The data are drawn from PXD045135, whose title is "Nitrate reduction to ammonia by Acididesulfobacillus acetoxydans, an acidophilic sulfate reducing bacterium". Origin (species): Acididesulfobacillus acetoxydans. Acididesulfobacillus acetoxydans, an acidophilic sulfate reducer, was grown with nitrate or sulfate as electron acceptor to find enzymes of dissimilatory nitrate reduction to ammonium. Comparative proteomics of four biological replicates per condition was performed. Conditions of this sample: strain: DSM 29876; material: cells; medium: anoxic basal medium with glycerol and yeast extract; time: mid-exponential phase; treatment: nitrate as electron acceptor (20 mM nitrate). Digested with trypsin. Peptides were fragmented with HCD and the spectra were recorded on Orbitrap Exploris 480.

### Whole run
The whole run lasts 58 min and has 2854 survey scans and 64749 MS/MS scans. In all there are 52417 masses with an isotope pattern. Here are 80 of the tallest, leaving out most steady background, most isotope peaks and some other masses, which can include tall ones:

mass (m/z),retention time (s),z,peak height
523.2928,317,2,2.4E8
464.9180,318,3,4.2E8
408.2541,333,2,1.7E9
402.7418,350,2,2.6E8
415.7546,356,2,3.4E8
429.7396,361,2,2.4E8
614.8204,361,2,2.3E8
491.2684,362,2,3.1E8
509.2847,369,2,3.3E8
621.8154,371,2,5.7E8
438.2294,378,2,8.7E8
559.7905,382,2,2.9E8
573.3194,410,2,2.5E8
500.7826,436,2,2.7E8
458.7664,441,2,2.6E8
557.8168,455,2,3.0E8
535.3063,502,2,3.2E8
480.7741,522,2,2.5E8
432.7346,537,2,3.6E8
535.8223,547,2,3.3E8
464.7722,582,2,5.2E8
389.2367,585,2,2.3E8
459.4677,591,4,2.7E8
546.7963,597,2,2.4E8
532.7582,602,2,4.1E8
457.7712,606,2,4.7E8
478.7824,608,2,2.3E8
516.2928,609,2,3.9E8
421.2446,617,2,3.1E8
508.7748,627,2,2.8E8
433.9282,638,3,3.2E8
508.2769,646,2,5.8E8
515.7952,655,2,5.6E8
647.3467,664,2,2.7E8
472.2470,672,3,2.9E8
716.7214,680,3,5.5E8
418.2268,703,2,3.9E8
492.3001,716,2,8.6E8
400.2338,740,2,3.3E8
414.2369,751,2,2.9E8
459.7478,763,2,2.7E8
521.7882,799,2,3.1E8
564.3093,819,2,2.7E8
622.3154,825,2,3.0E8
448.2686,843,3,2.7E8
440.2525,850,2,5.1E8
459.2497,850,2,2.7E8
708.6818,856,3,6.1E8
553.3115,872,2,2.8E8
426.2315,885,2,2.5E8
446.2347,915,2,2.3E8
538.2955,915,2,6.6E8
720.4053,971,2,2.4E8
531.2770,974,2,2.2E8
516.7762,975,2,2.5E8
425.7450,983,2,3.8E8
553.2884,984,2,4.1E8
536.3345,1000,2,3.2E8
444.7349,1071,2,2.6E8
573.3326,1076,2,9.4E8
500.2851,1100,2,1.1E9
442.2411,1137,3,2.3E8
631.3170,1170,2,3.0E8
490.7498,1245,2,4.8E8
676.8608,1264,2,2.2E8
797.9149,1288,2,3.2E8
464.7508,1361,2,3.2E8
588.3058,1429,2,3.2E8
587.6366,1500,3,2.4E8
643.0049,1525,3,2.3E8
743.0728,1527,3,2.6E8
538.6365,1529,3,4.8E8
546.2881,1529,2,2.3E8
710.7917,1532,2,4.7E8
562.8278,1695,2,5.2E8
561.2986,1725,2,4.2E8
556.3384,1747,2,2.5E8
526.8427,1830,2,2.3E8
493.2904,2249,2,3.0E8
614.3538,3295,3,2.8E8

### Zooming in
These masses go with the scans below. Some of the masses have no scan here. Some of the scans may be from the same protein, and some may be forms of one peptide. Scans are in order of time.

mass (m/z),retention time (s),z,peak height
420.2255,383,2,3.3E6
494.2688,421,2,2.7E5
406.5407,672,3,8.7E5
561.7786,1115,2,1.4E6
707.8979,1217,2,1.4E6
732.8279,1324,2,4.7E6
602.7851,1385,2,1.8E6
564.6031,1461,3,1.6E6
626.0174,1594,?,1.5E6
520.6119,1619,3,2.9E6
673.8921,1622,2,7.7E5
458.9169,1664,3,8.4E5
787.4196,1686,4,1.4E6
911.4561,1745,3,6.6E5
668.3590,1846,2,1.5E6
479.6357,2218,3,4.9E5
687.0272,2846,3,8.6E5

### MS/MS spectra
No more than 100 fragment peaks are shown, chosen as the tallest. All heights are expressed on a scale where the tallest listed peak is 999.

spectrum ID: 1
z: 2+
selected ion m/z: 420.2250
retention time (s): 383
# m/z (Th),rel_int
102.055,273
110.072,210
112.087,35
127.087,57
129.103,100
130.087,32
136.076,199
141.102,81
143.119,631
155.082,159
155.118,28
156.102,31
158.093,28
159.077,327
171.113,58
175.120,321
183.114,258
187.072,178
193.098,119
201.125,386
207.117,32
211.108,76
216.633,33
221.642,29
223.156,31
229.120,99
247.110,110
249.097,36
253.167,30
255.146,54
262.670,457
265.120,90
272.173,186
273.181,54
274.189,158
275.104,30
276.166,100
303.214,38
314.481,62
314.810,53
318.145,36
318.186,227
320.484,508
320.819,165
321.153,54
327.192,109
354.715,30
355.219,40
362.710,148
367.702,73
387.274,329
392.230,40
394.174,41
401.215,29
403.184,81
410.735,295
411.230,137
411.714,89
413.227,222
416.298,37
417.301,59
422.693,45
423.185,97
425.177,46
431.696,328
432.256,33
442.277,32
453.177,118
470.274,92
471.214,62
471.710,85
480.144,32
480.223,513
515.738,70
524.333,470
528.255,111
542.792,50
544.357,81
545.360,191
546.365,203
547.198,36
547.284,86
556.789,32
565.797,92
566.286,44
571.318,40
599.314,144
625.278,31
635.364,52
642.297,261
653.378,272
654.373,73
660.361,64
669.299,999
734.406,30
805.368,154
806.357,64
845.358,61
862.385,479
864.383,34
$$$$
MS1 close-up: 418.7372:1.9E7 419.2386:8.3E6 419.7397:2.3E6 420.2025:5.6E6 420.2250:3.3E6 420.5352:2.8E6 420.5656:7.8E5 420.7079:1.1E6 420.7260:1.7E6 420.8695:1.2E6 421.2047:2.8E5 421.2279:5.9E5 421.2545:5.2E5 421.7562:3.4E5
Best candidate: DAEHIVR
Chance of being right: 0.99
Fragment annotation:
y4 524.333
y4²⁺ 262.670
y3 387.274
a2 159.077
y1 175.120
Imm-E 102.055
y5 653.378
y5-H2O²⁺ 318.186
Imm-H 110.072
b2 187.072
y2 274.189
y6²⁺ 362.710
b4 453.177
y5²⁺ 327.192
prec-NH3²⁺ 411.714
y5-H2O 635.364
a4 425.177
Imm-R-NH3 112.087
y1-NH3 158.093
Probable second peptide in the scan: LREAELDREK, charge 3, m/z 420.23; its peaks: y3 432.256, b4 470.274, y4 547.284, b5 599.314

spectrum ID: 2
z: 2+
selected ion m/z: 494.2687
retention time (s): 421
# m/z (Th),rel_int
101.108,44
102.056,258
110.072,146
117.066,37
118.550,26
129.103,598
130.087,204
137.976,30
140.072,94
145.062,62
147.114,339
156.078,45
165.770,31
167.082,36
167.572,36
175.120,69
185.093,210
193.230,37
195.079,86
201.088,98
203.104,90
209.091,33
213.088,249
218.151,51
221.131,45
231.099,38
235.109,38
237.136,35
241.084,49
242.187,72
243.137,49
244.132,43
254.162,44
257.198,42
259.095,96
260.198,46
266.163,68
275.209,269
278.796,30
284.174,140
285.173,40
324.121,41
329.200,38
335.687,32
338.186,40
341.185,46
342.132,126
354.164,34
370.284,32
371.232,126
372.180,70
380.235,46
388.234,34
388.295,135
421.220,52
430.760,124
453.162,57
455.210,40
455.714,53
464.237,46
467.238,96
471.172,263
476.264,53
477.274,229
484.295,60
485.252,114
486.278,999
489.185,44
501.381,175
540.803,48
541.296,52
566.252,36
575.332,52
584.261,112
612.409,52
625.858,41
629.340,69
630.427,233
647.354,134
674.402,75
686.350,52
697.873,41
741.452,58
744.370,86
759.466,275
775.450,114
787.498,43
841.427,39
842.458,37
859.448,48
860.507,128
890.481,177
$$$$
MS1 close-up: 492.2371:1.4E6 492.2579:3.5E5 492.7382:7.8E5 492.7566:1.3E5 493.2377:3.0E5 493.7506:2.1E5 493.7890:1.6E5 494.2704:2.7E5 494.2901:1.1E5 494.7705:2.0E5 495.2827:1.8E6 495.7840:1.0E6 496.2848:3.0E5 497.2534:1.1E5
Best candidate: PDKYTVHK
Chance of being right: 0.99
Fragment annotation:
y1-H2O 129.103
y1 147.114
b2 213.088
a2 185.093
y1-NH3 130.087
y7 890.481
Imm-H 110.072
y2 284.174
y5 647.354
y6 775.450
b2-H2O 195.079
y5-H2O 629.340
y2-H2O 266.163
y4 484.295
b6-H2O 686.350
b7²⁺ 421.220
b3 341.185
Imm-K 101.108
internal TVH 338.186
b7 841.427
y6²⁺ 388.234

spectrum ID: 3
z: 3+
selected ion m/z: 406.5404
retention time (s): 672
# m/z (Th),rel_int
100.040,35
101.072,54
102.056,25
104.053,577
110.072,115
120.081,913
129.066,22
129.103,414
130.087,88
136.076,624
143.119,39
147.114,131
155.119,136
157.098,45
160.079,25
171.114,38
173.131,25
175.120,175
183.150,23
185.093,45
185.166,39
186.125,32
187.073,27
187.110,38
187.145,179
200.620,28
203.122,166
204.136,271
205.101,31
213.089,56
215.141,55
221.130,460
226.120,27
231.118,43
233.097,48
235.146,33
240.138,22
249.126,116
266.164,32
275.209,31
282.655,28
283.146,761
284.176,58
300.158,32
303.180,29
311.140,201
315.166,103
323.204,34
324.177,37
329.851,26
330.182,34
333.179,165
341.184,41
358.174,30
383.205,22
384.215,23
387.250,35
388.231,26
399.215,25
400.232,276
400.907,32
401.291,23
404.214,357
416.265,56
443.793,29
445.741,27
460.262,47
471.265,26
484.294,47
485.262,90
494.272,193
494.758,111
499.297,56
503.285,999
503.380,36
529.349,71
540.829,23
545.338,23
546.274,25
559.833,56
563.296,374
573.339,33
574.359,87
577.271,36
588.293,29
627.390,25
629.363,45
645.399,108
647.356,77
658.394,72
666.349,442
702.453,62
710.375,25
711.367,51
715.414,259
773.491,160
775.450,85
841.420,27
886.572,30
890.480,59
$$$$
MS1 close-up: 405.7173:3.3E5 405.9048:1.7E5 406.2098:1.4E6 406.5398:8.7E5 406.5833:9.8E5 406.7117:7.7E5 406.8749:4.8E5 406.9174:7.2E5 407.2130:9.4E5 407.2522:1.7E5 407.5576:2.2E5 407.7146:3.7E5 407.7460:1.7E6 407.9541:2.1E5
Compared with scan 2, this peptide measures about 230.08 Da heavier. Shared peaks include scan 2's y1, y2, y4, y5, y6, y6²⁺ and y7.
Best candidate: (+42.01)-GMPDKYTVHK
Chance of being right: 0.99
Fragment annotation:
Imm-Y 136.076
Imm-M 104.053
y1-H2O 129.103
y8²⁺ 494.272
y1 147.114
Imm-H 110.072
y8-H2O²⁺ 485.262
y1-NH3 130.087
y6 775.450
y5 647.356
y7 890.480
y2 284.176
y4 484.294
y5²⁺ 324.177
b1 100.040
y2-H2O 266.164
y7²⁺ 445.741
y6²⁺ 388.231
y8³⁺ 329.851
Probable second peptide in the scan: FYVAEGK, charge 2, m/z 407.21; its peaks: y2 204.136, b2 311.140, y3 333.179, y4 404.214, y5 503.285, y6 666.349

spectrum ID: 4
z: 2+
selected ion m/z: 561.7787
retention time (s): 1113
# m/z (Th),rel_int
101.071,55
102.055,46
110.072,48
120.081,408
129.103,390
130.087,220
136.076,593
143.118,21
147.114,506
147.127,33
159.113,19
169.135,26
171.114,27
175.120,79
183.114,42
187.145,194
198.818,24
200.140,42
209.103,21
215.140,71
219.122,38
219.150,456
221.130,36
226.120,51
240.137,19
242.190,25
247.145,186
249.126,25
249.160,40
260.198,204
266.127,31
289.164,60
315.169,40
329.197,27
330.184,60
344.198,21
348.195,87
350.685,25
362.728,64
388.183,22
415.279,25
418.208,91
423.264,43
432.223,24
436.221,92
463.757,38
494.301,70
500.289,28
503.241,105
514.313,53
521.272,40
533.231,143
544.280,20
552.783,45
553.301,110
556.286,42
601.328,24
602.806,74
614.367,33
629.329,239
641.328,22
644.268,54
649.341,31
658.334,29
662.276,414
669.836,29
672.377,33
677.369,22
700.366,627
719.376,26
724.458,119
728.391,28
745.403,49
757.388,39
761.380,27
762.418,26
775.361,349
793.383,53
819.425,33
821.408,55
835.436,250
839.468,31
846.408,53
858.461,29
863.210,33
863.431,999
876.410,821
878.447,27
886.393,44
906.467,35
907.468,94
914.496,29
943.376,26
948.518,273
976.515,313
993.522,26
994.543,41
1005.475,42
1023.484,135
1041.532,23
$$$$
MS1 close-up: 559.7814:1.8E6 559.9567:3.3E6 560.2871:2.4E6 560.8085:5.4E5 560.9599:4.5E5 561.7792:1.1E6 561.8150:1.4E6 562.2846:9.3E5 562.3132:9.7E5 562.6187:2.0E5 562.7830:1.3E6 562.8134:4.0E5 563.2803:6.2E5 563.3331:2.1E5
Best candidate: VFTLEDENR
Chance of being right: 0.99
Fragment annotation:
y7 876.410
a2 219.150
y5 662.276
Imm-F 120.081
y6 775.361
b2 247.145
y4 533.231
y8 1023.484
y8-H2O²⁺ 503.241
y3 418.208
b3 348.195
y1 175.120
y2 289.164
b3-H2O 330.184
y5-H2O 644.268
Imm-E 102.055
prec-H2O²⁺ 552.783
y8-H2O 1005.475
y6²⁺ 388.183
Probable second peptide in the scan: RETLEAYIK, charge 2, m/z 561.81; its peaks: y1 147.114, y2 260.198, y3 423.264, y4 494.301, b4 500.289, b5 629.329, b6 700.366, b7 863.431, b8 976.515

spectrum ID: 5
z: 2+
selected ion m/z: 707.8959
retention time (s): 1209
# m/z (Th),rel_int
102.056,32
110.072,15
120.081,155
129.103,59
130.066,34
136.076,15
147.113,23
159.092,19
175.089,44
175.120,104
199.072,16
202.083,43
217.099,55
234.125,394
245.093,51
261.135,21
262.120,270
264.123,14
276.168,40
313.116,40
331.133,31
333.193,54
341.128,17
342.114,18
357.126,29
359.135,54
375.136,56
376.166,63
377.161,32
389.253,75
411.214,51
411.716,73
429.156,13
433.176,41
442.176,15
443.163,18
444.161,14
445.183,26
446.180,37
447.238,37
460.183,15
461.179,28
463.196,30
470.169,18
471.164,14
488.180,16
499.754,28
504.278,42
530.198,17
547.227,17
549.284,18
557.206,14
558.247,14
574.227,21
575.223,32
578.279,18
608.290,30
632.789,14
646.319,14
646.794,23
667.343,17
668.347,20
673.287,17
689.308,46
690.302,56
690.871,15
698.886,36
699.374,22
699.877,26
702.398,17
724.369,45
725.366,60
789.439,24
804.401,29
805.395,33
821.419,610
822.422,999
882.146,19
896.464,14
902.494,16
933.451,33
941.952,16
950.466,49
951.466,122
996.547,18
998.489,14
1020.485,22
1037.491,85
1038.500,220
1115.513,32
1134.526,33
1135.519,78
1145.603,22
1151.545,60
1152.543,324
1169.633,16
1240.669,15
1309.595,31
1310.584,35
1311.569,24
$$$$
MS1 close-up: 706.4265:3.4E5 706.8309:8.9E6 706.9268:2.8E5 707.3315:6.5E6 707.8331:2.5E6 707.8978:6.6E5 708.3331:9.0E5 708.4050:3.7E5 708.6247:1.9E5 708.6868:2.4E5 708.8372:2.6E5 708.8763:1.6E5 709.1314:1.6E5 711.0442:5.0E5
Best candidate: LRENLSPSVIMR
Chance of being right: 0.90
Fragment annotation:
y1 175.120
prec-H2O²⁺ 698.886
Imm-E 102.056
prec-NH3²⁺ isotope 699.877
y7 789.439
y10 1145.603
prec-NH3²⁺ 699.374
b9 996.547
y6 702.398
b11 1240.669
Probable second peptide in the scan: NFNSEPGYDLTR, charge 2, m/z 706.83; its peaks: b2 262.120, y2 276.168, y3 389.253, b4 463.196, y4 504.278, y5 667.343, y6 724.369, y7 821.419, y8 950.466, y9 1037.491

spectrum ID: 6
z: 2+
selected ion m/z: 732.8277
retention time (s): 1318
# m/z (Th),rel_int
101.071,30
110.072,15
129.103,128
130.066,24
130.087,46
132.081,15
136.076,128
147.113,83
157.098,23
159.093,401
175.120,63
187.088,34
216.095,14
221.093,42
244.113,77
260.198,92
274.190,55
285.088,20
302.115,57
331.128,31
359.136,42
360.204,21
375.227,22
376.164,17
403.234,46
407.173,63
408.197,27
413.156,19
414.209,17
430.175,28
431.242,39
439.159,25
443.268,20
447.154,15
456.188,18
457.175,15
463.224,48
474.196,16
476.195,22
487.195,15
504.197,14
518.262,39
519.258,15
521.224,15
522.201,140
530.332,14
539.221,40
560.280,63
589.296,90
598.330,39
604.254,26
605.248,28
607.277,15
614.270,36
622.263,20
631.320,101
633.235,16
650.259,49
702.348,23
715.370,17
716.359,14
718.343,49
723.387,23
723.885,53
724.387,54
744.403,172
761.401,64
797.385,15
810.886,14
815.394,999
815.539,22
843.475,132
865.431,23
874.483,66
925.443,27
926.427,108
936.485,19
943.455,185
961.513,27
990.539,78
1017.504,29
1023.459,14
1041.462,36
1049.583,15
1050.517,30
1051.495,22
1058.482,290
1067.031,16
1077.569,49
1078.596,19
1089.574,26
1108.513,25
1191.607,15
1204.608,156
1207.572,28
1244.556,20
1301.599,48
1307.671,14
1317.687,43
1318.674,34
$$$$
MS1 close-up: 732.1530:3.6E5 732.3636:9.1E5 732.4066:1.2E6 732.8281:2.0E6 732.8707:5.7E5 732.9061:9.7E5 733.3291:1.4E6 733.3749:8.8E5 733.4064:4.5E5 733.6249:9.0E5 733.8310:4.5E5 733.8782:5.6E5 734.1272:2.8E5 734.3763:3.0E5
Best candidate: YGWDQPEADEVR
Chance of being right: 0.99
Fragment annotation:
y7 815.394
Imm-W 159.093
y9 1058.482
y8 943.455
b4 522.201
Imm-Y 136.076
y8-NH3 926.427
y5 589.296
y1 175.120
b3 407.173
internal WD 302.115
y2 274.190
y6 718.343
b5 650.259
y11 1301.599
y8-H2O²⁺ 463.224
y3 403.234
internal GWD 359.136
b2 221.093
y4 518.262
y10-NH3²⁺ 614.270
y9-NH3 1041.462
Imm-Q 101.071
internal WDQ 430.175
y8-H2O 925.443
y7²⁺ 408.197
y10 1244.556
a5 622.263
b5-NH3 633.235
y7-H2O 797.385
internal GWDQ 487.195
y9-NH3²⁺ 521.224
b4-H2O 504.197
Probable second peptide in the scan: RQELAYLSQDLK, charge 2, m/z 732.40; its peaks: y1 147.113, y2 260.198, y3 375.227, b3 414.209, b5 598.330, b6 761.401, b7 874.483, b8 961.513, b9 1089.574, b10 1204.608, b11 1317.687

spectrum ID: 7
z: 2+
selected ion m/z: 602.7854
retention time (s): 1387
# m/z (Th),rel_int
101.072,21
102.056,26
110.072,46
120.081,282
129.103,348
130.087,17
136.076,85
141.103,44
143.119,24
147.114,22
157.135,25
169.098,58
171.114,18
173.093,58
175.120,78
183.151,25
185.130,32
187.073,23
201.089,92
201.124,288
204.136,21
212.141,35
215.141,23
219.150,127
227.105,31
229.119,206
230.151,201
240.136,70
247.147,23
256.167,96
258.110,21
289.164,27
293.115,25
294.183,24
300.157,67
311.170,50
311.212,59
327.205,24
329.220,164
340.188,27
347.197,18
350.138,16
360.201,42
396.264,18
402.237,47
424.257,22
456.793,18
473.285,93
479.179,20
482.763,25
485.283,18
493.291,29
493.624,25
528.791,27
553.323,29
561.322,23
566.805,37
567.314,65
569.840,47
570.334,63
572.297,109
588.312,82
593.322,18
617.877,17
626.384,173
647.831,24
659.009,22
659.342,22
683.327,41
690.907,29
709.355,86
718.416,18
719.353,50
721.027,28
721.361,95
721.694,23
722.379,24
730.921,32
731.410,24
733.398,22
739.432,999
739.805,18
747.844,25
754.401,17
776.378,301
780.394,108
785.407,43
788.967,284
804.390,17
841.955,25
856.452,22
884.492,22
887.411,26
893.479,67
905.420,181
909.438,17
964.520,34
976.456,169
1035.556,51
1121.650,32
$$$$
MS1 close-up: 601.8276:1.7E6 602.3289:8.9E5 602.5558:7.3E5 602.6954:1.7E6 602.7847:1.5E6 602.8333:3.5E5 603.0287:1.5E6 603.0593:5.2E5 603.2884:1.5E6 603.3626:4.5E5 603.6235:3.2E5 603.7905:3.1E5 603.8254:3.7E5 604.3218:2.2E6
Best candidate: DLAEGMDLANR
Chance of being right: 0.99
Fragment annotation:
y7 776.378
a2 201.124
b2 229.119
y8 905.420
y9 976.456
y4 473.285
y5 588.312
y1 175.120
b3 300.157
y6 719.353
y3 360.201
y2 289.164
y8-H2O 887.411
Imm-E 102.056
internal AEG 258.110

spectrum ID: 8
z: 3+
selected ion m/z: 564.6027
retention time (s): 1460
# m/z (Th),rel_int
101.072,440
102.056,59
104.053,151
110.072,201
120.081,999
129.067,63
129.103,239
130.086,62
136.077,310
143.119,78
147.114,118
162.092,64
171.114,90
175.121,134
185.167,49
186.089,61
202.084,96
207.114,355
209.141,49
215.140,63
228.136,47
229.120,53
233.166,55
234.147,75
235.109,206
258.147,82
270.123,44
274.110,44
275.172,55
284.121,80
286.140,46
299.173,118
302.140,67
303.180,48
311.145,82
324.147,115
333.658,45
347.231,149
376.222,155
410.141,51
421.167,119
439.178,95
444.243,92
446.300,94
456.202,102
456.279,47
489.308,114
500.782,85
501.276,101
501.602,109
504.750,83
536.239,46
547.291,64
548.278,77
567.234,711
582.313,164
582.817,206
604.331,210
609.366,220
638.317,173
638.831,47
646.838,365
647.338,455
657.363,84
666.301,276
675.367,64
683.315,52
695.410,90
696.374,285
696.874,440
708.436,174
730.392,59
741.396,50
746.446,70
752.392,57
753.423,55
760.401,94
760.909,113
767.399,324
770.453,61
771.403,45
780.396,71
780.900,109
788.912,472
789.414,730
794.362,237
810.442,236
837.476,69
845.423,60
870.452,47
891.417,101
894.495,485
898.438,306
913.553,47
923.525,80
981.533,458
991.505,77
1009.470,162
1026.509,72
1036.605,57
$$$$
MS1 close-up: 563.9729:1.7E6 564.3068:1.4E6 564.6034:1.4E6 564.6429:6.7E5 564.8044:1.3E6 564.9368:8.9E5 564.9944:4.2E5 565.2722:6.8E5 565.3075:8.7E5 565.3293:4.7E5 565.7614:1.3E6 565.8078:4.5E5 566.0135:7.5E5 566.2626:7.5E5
Best candidate: HWDQVQMYDLTQK
Chance of being right: 0.99
Fragment annotation:
b4 567.234
Imm-Q 101.072
y6 767.399
Imm-Y 136.077
y7 898.438
b5 666.301
y1-H2O 129.103
b6 794.362
y5 604.331
Imm-H 110.072
y8-NH3 1009.470
y3 376.222
Imm-M 104.053
b3-H2O 421.167
y1 147.114
b2 324.147
y4 489.308
b3 439.178
y8-H2O²⁺ 504.750
y2-NH3 258.147
b4²⁺ 284.121
y8 1026.509
y1-NH3 130.086
y2 275.172
internal MYD 410.141
b5²⁺ 333.658
Probable second peptide in the scan: FSGEVYVLSK, charge 2, m/z 564.80; its peaks: y2 234.147, b2 235.109, y3 347.231, y4 446.300, y5 609.366, y6 708.436, y7 837.476, y8 894.495, y9 981.533

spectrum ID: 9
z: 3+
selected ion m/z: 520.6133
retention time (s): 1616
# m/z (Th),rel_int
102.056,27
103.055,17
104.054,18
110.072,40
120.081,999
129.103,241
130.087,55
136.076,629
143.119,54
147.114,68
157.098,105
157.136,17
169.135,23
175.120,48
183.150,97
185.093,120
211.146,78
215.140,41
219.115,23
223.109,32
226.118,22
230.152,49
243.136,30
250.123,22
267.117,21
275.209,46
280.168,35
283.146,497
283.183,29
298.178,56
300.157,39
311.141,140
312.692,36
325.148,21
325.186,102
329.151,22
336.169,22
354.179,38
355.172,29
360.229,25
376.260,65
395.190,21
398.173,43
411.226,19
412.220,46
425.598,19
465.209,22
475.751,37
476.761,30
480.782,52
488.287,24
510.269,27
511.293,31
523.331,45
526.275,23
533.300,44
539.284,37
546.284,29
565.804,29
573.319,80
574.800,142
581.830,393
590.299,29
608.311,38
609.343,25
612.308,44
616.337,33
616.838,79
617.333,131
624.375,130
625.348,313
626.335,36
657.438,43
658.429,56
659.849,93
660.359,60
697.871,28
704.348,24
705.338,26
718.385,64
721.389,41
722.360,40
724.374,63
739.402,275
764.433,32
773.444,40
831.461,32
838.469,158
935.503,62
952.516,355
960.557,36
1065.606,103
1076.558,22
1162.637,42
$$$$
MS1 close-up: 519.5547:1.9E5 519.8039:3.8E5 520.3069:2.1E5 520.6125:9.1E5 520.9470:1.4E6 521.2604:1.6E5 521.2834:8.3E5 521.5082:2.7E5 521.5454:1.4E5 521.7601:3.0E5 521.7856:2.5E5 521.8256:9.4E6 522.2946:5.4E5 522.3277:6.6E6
Best candidate: FYSPLNVDTFTKK
Chance of being right: 0.99
Fragment annotation:
Imm-F 120.081
Imm-Y 136.076
a2 283.146
y10²⁺ 581.830
y8 952.516
y11²⁺ 625.348
y6 739.402
y1-H2O 129.103
y7 838.469
b2 311.141
y5 624.375
internal SP 185.093
internal SP-CO 157.098
y9 1065.606
internal PLN 325.186
internal PL-CO 183.150
y10-NH3²⁺ 573.319
y11-NH3²⁺ 616.838
internal PL 211.146
y1 147.114
y3 376.260
internal SPL 298.178
y1-NH3 130.087
internal TK 230.152
y2 275.209
internal SPLN 412.220
y4 523.331
y9²⁺ 533.300
b3 398.173
y6-H2O 721.389
b6 722.360
b5 608.311
internal PLNVD 539.284
y5²⁺ 312.692
internal SPL-H2O 280.168
y11-H2O²⁺ 616.337
y8²⁺ 476.761
b5-H2O 590.299
y12-H2O²⁺ 697.871
b6-H2O 704.348
y7-NH3²⁺ 411.226

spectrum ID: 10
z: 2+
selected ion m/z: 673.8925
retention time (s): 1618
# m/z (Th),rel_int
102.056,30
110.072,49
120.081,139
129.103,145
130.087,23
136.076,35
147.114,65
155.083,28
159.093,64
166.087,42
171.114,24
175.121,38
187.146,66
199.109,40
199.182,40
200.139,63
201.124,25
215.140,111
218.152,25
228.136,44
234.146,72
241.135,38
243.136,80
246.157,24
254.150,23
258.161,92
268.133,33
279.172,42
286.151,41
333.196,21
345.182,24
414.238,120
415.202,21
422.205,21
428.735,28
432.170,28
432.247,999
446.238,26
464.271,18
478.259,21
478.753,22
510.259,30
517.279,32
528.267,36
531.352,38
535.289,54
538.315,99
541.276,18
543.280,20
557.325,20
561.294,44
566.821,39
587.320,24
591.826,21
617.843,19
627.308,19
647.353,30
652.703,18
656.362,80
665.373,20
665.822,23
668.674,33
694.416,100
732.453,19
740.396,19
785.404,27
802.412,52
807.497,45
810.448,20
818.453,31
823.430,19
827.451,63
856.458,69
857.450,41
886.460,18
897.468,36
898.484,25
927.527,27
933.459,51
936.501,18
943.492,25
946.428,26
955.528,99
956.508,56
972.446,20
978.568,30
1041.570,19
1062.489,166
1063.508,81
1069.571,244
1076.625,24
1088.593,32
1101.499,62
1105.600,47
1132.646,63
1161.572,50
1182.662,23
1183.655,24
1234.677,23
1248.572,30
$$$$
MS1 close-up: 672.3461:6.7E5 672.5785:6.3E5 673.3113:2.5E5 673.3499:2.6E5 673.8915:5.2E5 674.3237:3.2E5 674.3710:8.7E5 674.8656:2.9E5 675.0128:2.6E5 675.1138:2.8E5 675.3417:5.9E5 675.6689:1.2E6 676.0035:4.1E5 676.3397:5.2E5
Best candidate: ITGPGNIYVTLAK
Chance of being right: 0.99
Fragment annotation:
y1-H2O 129.103
b2 215.140
y6 694.416
y10²⁺ 538.315
a2 187.146
y1 147.114
y11 1132.646
y2-H2O 200.139
y7 807.497
y11²⁺ 566.821
y5 531.352
Imm-Y 136.076
y9 978.568
b9-NH3 898.484
y2 218.152
y2-NH3 201.124
b12-NH3 1183.655
b12-H2O 1182.662
y1-NH3 130.087
b3-H2O 254.150
prec-NH3²⁺ 665.373
Probable second peptide in the scan: WVEMENLAEAR, charge 2, m/z 674.33; its peaks: y1 175.121, y2 246.157, b3 415.202, y4 446.238, y7 802.412, y9 1062.489

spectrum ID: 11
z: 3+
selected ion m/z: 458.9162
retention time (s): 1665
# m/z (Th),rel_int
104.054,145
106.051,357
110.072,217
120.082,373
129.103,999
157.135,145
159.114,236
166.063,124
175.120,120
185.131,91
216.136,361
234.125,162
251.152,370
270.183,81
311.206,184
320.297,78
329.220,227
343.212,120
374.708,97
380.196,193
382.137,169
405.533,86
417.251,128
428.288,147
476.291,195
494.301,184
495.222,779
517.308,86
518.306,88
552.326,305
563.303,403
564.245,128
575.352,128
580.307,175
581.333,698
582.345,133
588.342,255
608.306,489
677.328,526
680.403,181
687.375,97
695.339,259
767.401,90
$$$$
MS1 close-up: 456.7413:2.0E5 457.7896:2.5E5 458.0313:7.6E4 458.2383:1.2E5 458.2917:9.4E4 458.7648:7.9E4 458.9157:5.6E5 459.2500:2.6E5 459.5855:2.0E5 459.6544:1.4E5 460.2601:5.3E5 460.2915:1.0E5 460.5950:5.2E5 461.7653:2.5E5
Best candidate: IHEDLSVSKLFS
Chance of being right: 0.99
Fragment annotation:
b4 495.222
y5 581.333
b6-H2O 677.328
b5 608.306
Imm-F 120.082
b2 251.152
internal SK 216.136
y1 106.051
b6 695.339
internal SKL 329.220
Imm-H 110.072
y4-H2O 476.291
b3 380.196
y4 494.301
y6 680.403
internal HED 382.137
internal VSKL 428.288

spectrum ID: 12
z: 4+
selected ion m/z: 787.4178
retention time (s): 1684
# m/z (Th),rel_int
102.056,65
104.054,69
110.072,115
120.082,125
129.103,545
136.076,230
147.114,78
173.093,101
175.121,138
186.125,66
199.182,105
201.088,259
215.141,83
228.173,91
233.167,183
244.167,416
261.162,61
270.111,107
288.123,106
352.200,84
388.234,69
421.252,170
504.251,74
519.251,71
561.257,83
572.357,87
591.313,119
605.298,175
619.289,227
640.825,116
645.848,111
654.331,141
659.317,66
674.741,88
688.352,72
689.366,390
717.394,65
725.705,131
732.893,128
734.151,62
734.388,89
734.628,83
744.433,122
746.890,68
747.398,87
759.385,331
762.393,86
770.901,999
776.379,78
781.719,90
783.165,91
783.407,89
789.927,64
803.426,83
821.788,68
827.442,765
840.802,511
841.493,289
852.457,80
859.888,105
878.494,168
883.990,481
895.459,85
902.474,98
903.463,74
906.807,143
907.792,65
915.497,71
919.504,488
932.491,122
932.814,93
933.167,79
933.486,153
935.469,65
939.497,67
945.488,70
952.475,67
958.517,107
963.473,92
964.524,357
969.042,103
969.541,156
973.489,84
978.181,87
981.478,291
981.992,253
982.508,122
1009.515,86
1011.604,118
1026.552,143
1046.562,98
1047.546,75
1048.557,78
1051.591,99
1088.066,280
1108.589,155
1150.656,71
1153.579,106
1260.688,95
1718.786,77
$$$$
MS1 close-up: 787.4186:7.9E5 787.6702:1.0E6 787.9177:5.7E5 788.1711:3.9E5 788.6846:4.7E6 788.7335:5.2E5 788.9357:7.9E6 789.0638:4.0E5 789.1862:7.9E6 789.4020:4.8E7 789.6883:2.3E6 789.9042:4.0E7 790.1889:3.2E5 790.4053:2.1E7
Best candidate: LTHLLENFRPGRGDDIQPDMPTAALAAAR
Chance of being right: 0.90
Alternatives: AEVKYPDKYDVALLYSSRPAQTAGVFTR at M+1 (0.05)
The evidence is split between these peptides.
Fragment annotation (top candidate):
y15²⁺ 770.901
y9 841.493
b19²⁺ 1088.066
y9²⁺ 421.252
y1 175.121
b19³⁺ 725.705
Imm-F 120.082
y8 744.433
y26³⁺ 932.491
Imm-H 110.072
b20²⁺ 1153.579
b11-H2O 1260.688
y19²⁺ 963.473
prec-NH3⁴⁺ 783.165
y6 572.357
y27³⁺ 978.181
y15-NH3²⁺ 762.393
b3 352.200
b2 215.141
internal LENF 504.251
y4 388.234
Imm-M 104.054
Imm-E 102.056

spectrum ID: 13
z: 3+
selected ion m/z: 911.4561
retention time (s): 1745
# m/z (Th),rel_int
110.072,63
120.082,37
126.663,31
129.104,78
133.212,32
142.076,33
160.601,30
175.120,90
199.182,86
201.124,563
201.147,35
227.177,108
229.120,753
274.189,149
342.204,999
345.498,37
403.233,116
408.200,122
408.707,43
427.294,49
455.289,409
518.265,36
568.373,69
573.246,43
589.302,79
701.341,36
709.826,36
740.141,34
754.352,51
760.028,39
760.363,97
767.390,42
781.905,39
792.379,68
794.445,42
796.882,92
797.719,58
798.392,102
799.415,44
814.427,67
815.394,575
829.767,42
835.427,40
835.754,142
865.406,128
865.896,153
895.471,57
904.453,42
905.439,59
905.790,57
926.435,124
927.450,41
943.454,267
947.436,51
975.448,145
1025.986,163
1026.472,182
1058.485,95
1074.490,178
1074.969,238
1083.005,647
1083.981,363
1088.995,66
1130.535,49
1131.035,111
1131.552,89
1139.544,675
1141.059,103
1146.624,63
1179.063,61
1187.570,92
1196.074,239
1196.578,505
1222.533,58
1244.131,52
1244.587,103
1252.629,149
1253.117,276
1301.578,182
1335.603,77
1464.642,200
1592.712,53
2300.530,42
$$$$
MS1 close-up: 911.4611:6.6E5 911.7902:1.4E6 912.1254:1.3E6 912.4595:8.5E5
Against scan 6, the neutral mass is about 1267.71 Da heavier. Shared peaks include that scan's y3, y4, y5, y7, y7²⁺, y8, y9 and y11.
Best candidate: DILLINTGYHKYGWDQPEADEVR
Chance of being right: 0.99
Fragment annotation:
b3 342.204
b2 229.120
y19²⁺ 1139.544
y18²⁺ 1083.005
y7 815.394
a2 201.124
y20²⁺ isotope 1196.578
b4 455.289
y8 943.454
y20²⁺ 1196.074
y12 1464.642
y11 1301.578
y18-NH3²⁺ 1074.490
y17²⁺ 1025.986
y2 274.189
y21²⁺ 1252.629
y16²⁺ 975.448
y14²⁺ 865.406
y8-NH3 926.435
y7²⁺ 408.200
y3 403.233
y19-NH3²⁺ 1131.035
internal IL 227.177
y9 1058.485
y13²⁺ 796.882
y20-NH3²⁺ 1187.570
y1 175.120
internal IL-CO 199.182
y5 589.302
b5 568.373
Imm-H 110.072
prec-H2O³⁺ 905.439
y20³⁺ 797.719
b15²⁺ 895.471
prec-NH3³⁺ 905.790
y13 1592.712
y21-NH3²⁺ 1244.131
y19-H2O²⁺ 1130.535
a4 427.294
y4 518.265

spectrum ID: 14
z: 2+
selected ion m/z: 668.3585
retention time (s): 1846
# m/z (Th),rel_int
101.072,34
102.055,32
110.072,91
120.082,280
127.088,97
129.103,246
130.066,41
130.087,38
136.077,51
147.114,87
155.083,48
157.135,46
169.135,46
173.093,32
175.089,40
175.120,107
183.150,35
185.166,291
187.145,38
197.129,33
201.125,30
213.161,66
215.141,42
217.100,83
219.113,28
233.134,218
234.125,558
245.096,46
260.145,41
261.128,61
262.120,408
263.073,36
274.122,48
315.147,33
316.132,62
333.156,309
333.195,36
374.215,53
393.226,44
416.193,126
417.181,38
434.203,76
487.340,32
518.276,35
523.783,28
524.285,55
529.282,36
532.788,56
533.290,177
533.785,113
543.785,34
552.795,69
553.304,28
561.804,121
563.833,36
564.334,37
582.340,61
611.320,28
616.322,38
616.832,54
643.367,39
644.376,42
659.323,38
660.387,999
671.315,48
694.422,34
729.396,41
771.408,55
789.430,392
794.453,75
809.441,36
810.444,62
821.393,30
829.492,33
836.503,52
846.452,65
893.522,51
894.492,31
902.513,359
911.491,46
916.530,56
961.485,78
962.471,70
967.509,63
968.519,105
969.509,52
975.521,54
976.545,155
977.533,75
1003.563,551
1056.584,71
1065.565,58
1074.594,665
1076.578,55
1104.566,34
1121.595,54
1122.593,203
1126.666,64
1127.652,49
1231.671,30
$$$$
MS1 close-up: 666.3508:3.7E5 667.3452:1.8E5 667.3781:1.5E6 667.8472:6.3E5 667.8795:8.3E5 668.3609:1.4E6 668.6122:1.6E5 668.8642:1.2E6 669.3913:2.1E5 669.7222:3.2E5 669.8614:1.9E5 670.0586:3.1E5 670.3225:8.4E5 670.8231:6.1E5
Best candidate: NFATLEPGIAFR
Chance of being right: 0.99
Fragment annotation:
y6 660.387
y10 1074.594
a2 234.125
y9 1003.563
b2 262.120
y7 789.430
y8 902.513
b3 333.156
Imm-F 120.082
b4-H2O 416.193
y1 175.120
internal PG-CO 127.088
b4 434.203
y10-H2O 1056.584
b3-NH3 316.132
internal PG 155.083
b2-NH3 245.096
y3 393.226
internal TL 215.141
b4-NH3 417.181
internal TL-CO 187.145
b5-H2O 529.282
internal TL-H2O 197.129
b3-H2O 315.147
Imm-E 102.055
internal AT 173.093
internal FA 219.113
Probable second peptide in the scan: M(+15.99)ILDSLQNAWK, charge 2, m/z 667.85; its peaks: y1 147.114, b2 261.128, y2 333.195, b3 374.215, y4 518.276, y7 846.452, y8 961.485

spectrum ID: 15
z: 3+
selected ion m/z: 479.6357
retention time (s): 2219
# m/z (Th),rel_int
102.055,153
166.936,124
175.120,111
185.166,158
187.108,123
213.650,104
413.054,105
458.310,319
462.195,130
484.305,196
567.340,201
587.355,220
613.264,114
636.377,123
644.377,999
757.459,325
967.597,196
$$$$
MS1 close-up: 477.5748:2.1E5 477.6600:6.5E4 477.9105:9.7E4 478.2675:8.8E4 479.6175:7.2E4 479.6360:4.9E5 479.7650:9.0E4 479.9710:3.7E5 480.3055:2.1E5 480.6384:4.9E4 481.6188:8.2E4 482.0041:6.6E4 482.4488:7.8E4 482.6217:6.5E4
Best candidate: VLSVAPLLGEAIVR
Chance of being right: 0.98
Fragment annotation:
y6 644.377
y7 757.459
y4 458.310
y5 587.355
y9²⁺ 484.305
y9 967.597
a2 185.166
Imm-E 102.055
internal SV 187.108
y1 175.120

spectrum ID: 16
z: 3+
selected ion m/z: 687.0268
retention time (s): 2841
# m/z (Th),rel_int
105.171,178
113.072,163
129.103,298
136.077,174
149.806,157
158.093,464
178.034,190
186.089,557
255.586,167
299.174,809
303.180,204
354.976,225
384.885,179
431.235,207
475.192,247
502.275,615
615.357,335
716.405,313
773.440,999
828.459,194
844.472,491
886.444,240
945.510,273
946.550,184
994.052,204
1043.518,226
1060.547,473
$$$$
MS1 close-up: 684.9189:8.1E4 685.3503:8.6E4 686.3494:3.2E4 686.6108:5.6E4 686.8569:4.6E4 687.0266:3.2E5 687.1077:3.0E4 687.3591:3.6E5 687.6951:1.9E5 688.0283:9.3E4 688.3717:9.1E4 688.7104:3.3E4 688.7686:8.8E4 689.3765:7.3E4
Best candidate: NAIMIDDIIDTAGTIAQGAR
Chance of being right: 0.99
Fragment annotation:
y8 773.440
b3 299.174
y5 502.275
b2 186.089
y9 844.472
y11 1060.547
a2 158.093
y6 615.357
y7 716.405
y10 945.510
internal MIDD 475.192
b8 886.444
y11-NH3 1043.518
y4 431.235
y3 303.180

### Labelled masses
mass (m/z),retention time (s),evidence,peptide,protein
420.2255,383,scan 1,DAEHIVR,hisD
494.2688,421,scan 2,PDKYTVHK,PRD domain protein (A0A8S0VXS4)
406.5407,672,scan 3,(+42.01)-GMPDKYTVHK,PRD domain protein (A0A8S0VXS4)
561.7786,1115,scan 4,VFTLEDENR,PRD domain protein (A0A8S0VXS4)
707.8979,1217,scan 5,LRENLSPSVIMR,aminodeoxychorismate synthase (A0A8S0WNA5)
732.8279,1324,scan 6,YGWDQPEADEVR,Arylformamidase (A0A8S0W2S5)
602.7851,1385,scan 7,DLAEGMDLANR,hisD
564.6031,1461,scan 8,HWDQVQMYDLTQK,Arylformamidase (A0A8S0W2S5)
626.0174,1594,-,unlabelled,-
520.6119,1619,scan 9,FYSPLNVDTFTKK,hisD
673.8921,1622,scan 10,ITGPGNIYVTLAK,hisD
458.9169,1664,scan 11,IHEDLSVSKLFS,prs
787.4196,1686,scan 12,LTHLLENFRPGRGDDIQPDMPTAALAAAR,aminodeoxychorismate synthase (A0A8S0WNA5)
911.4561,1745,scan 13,DILLINTGYHKYGWDQPEADEVR,Arylformamidase (A0A8S0W2S5)
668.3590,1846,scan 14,NFATLEPGIAFR,pgi
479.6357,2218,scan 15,VLSVAPLLGEAIVR,prs
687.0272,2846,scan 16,NAIMIDDIIDTAGTIAQGAR,prs

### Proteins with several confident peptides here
- Scans 1, 7, 9 and 10: 4 peptides of Histidinol dehydrogenase (hisD, A0A8S0X6C4). These scans cover residues 205-217, 309-319, 374-386 and 400-406 of its 463 residues.
- Scans 2, 3 and 4: 3 peptides of PRD domain protein (DEACI_2005, A0A8S0VXS4). These scans cover residues 2-11 and 53-61 of its 285 residues.
- Scans 5 and 12: 2 peptides of aminodeoxychorismate synthase (DEACI_1827, A0A8S0WNA5). These scans cover residues 377-405 and 572-583 of its 687 residues.
- Scans 6, 8 and 13: 3 peptides of Arylformamidase (DEACI_1601, A0A8S0W2S5). These scans cover residues 4-16 and 113-135 of its 261 residues.
- Scans 11, 15 and 16: 3 peptides of Ribose-phosphate pyrophosphokinase (prs, A0A8S0WE65). These scans cover residues 215-234 and 288-313 of its 313 residues.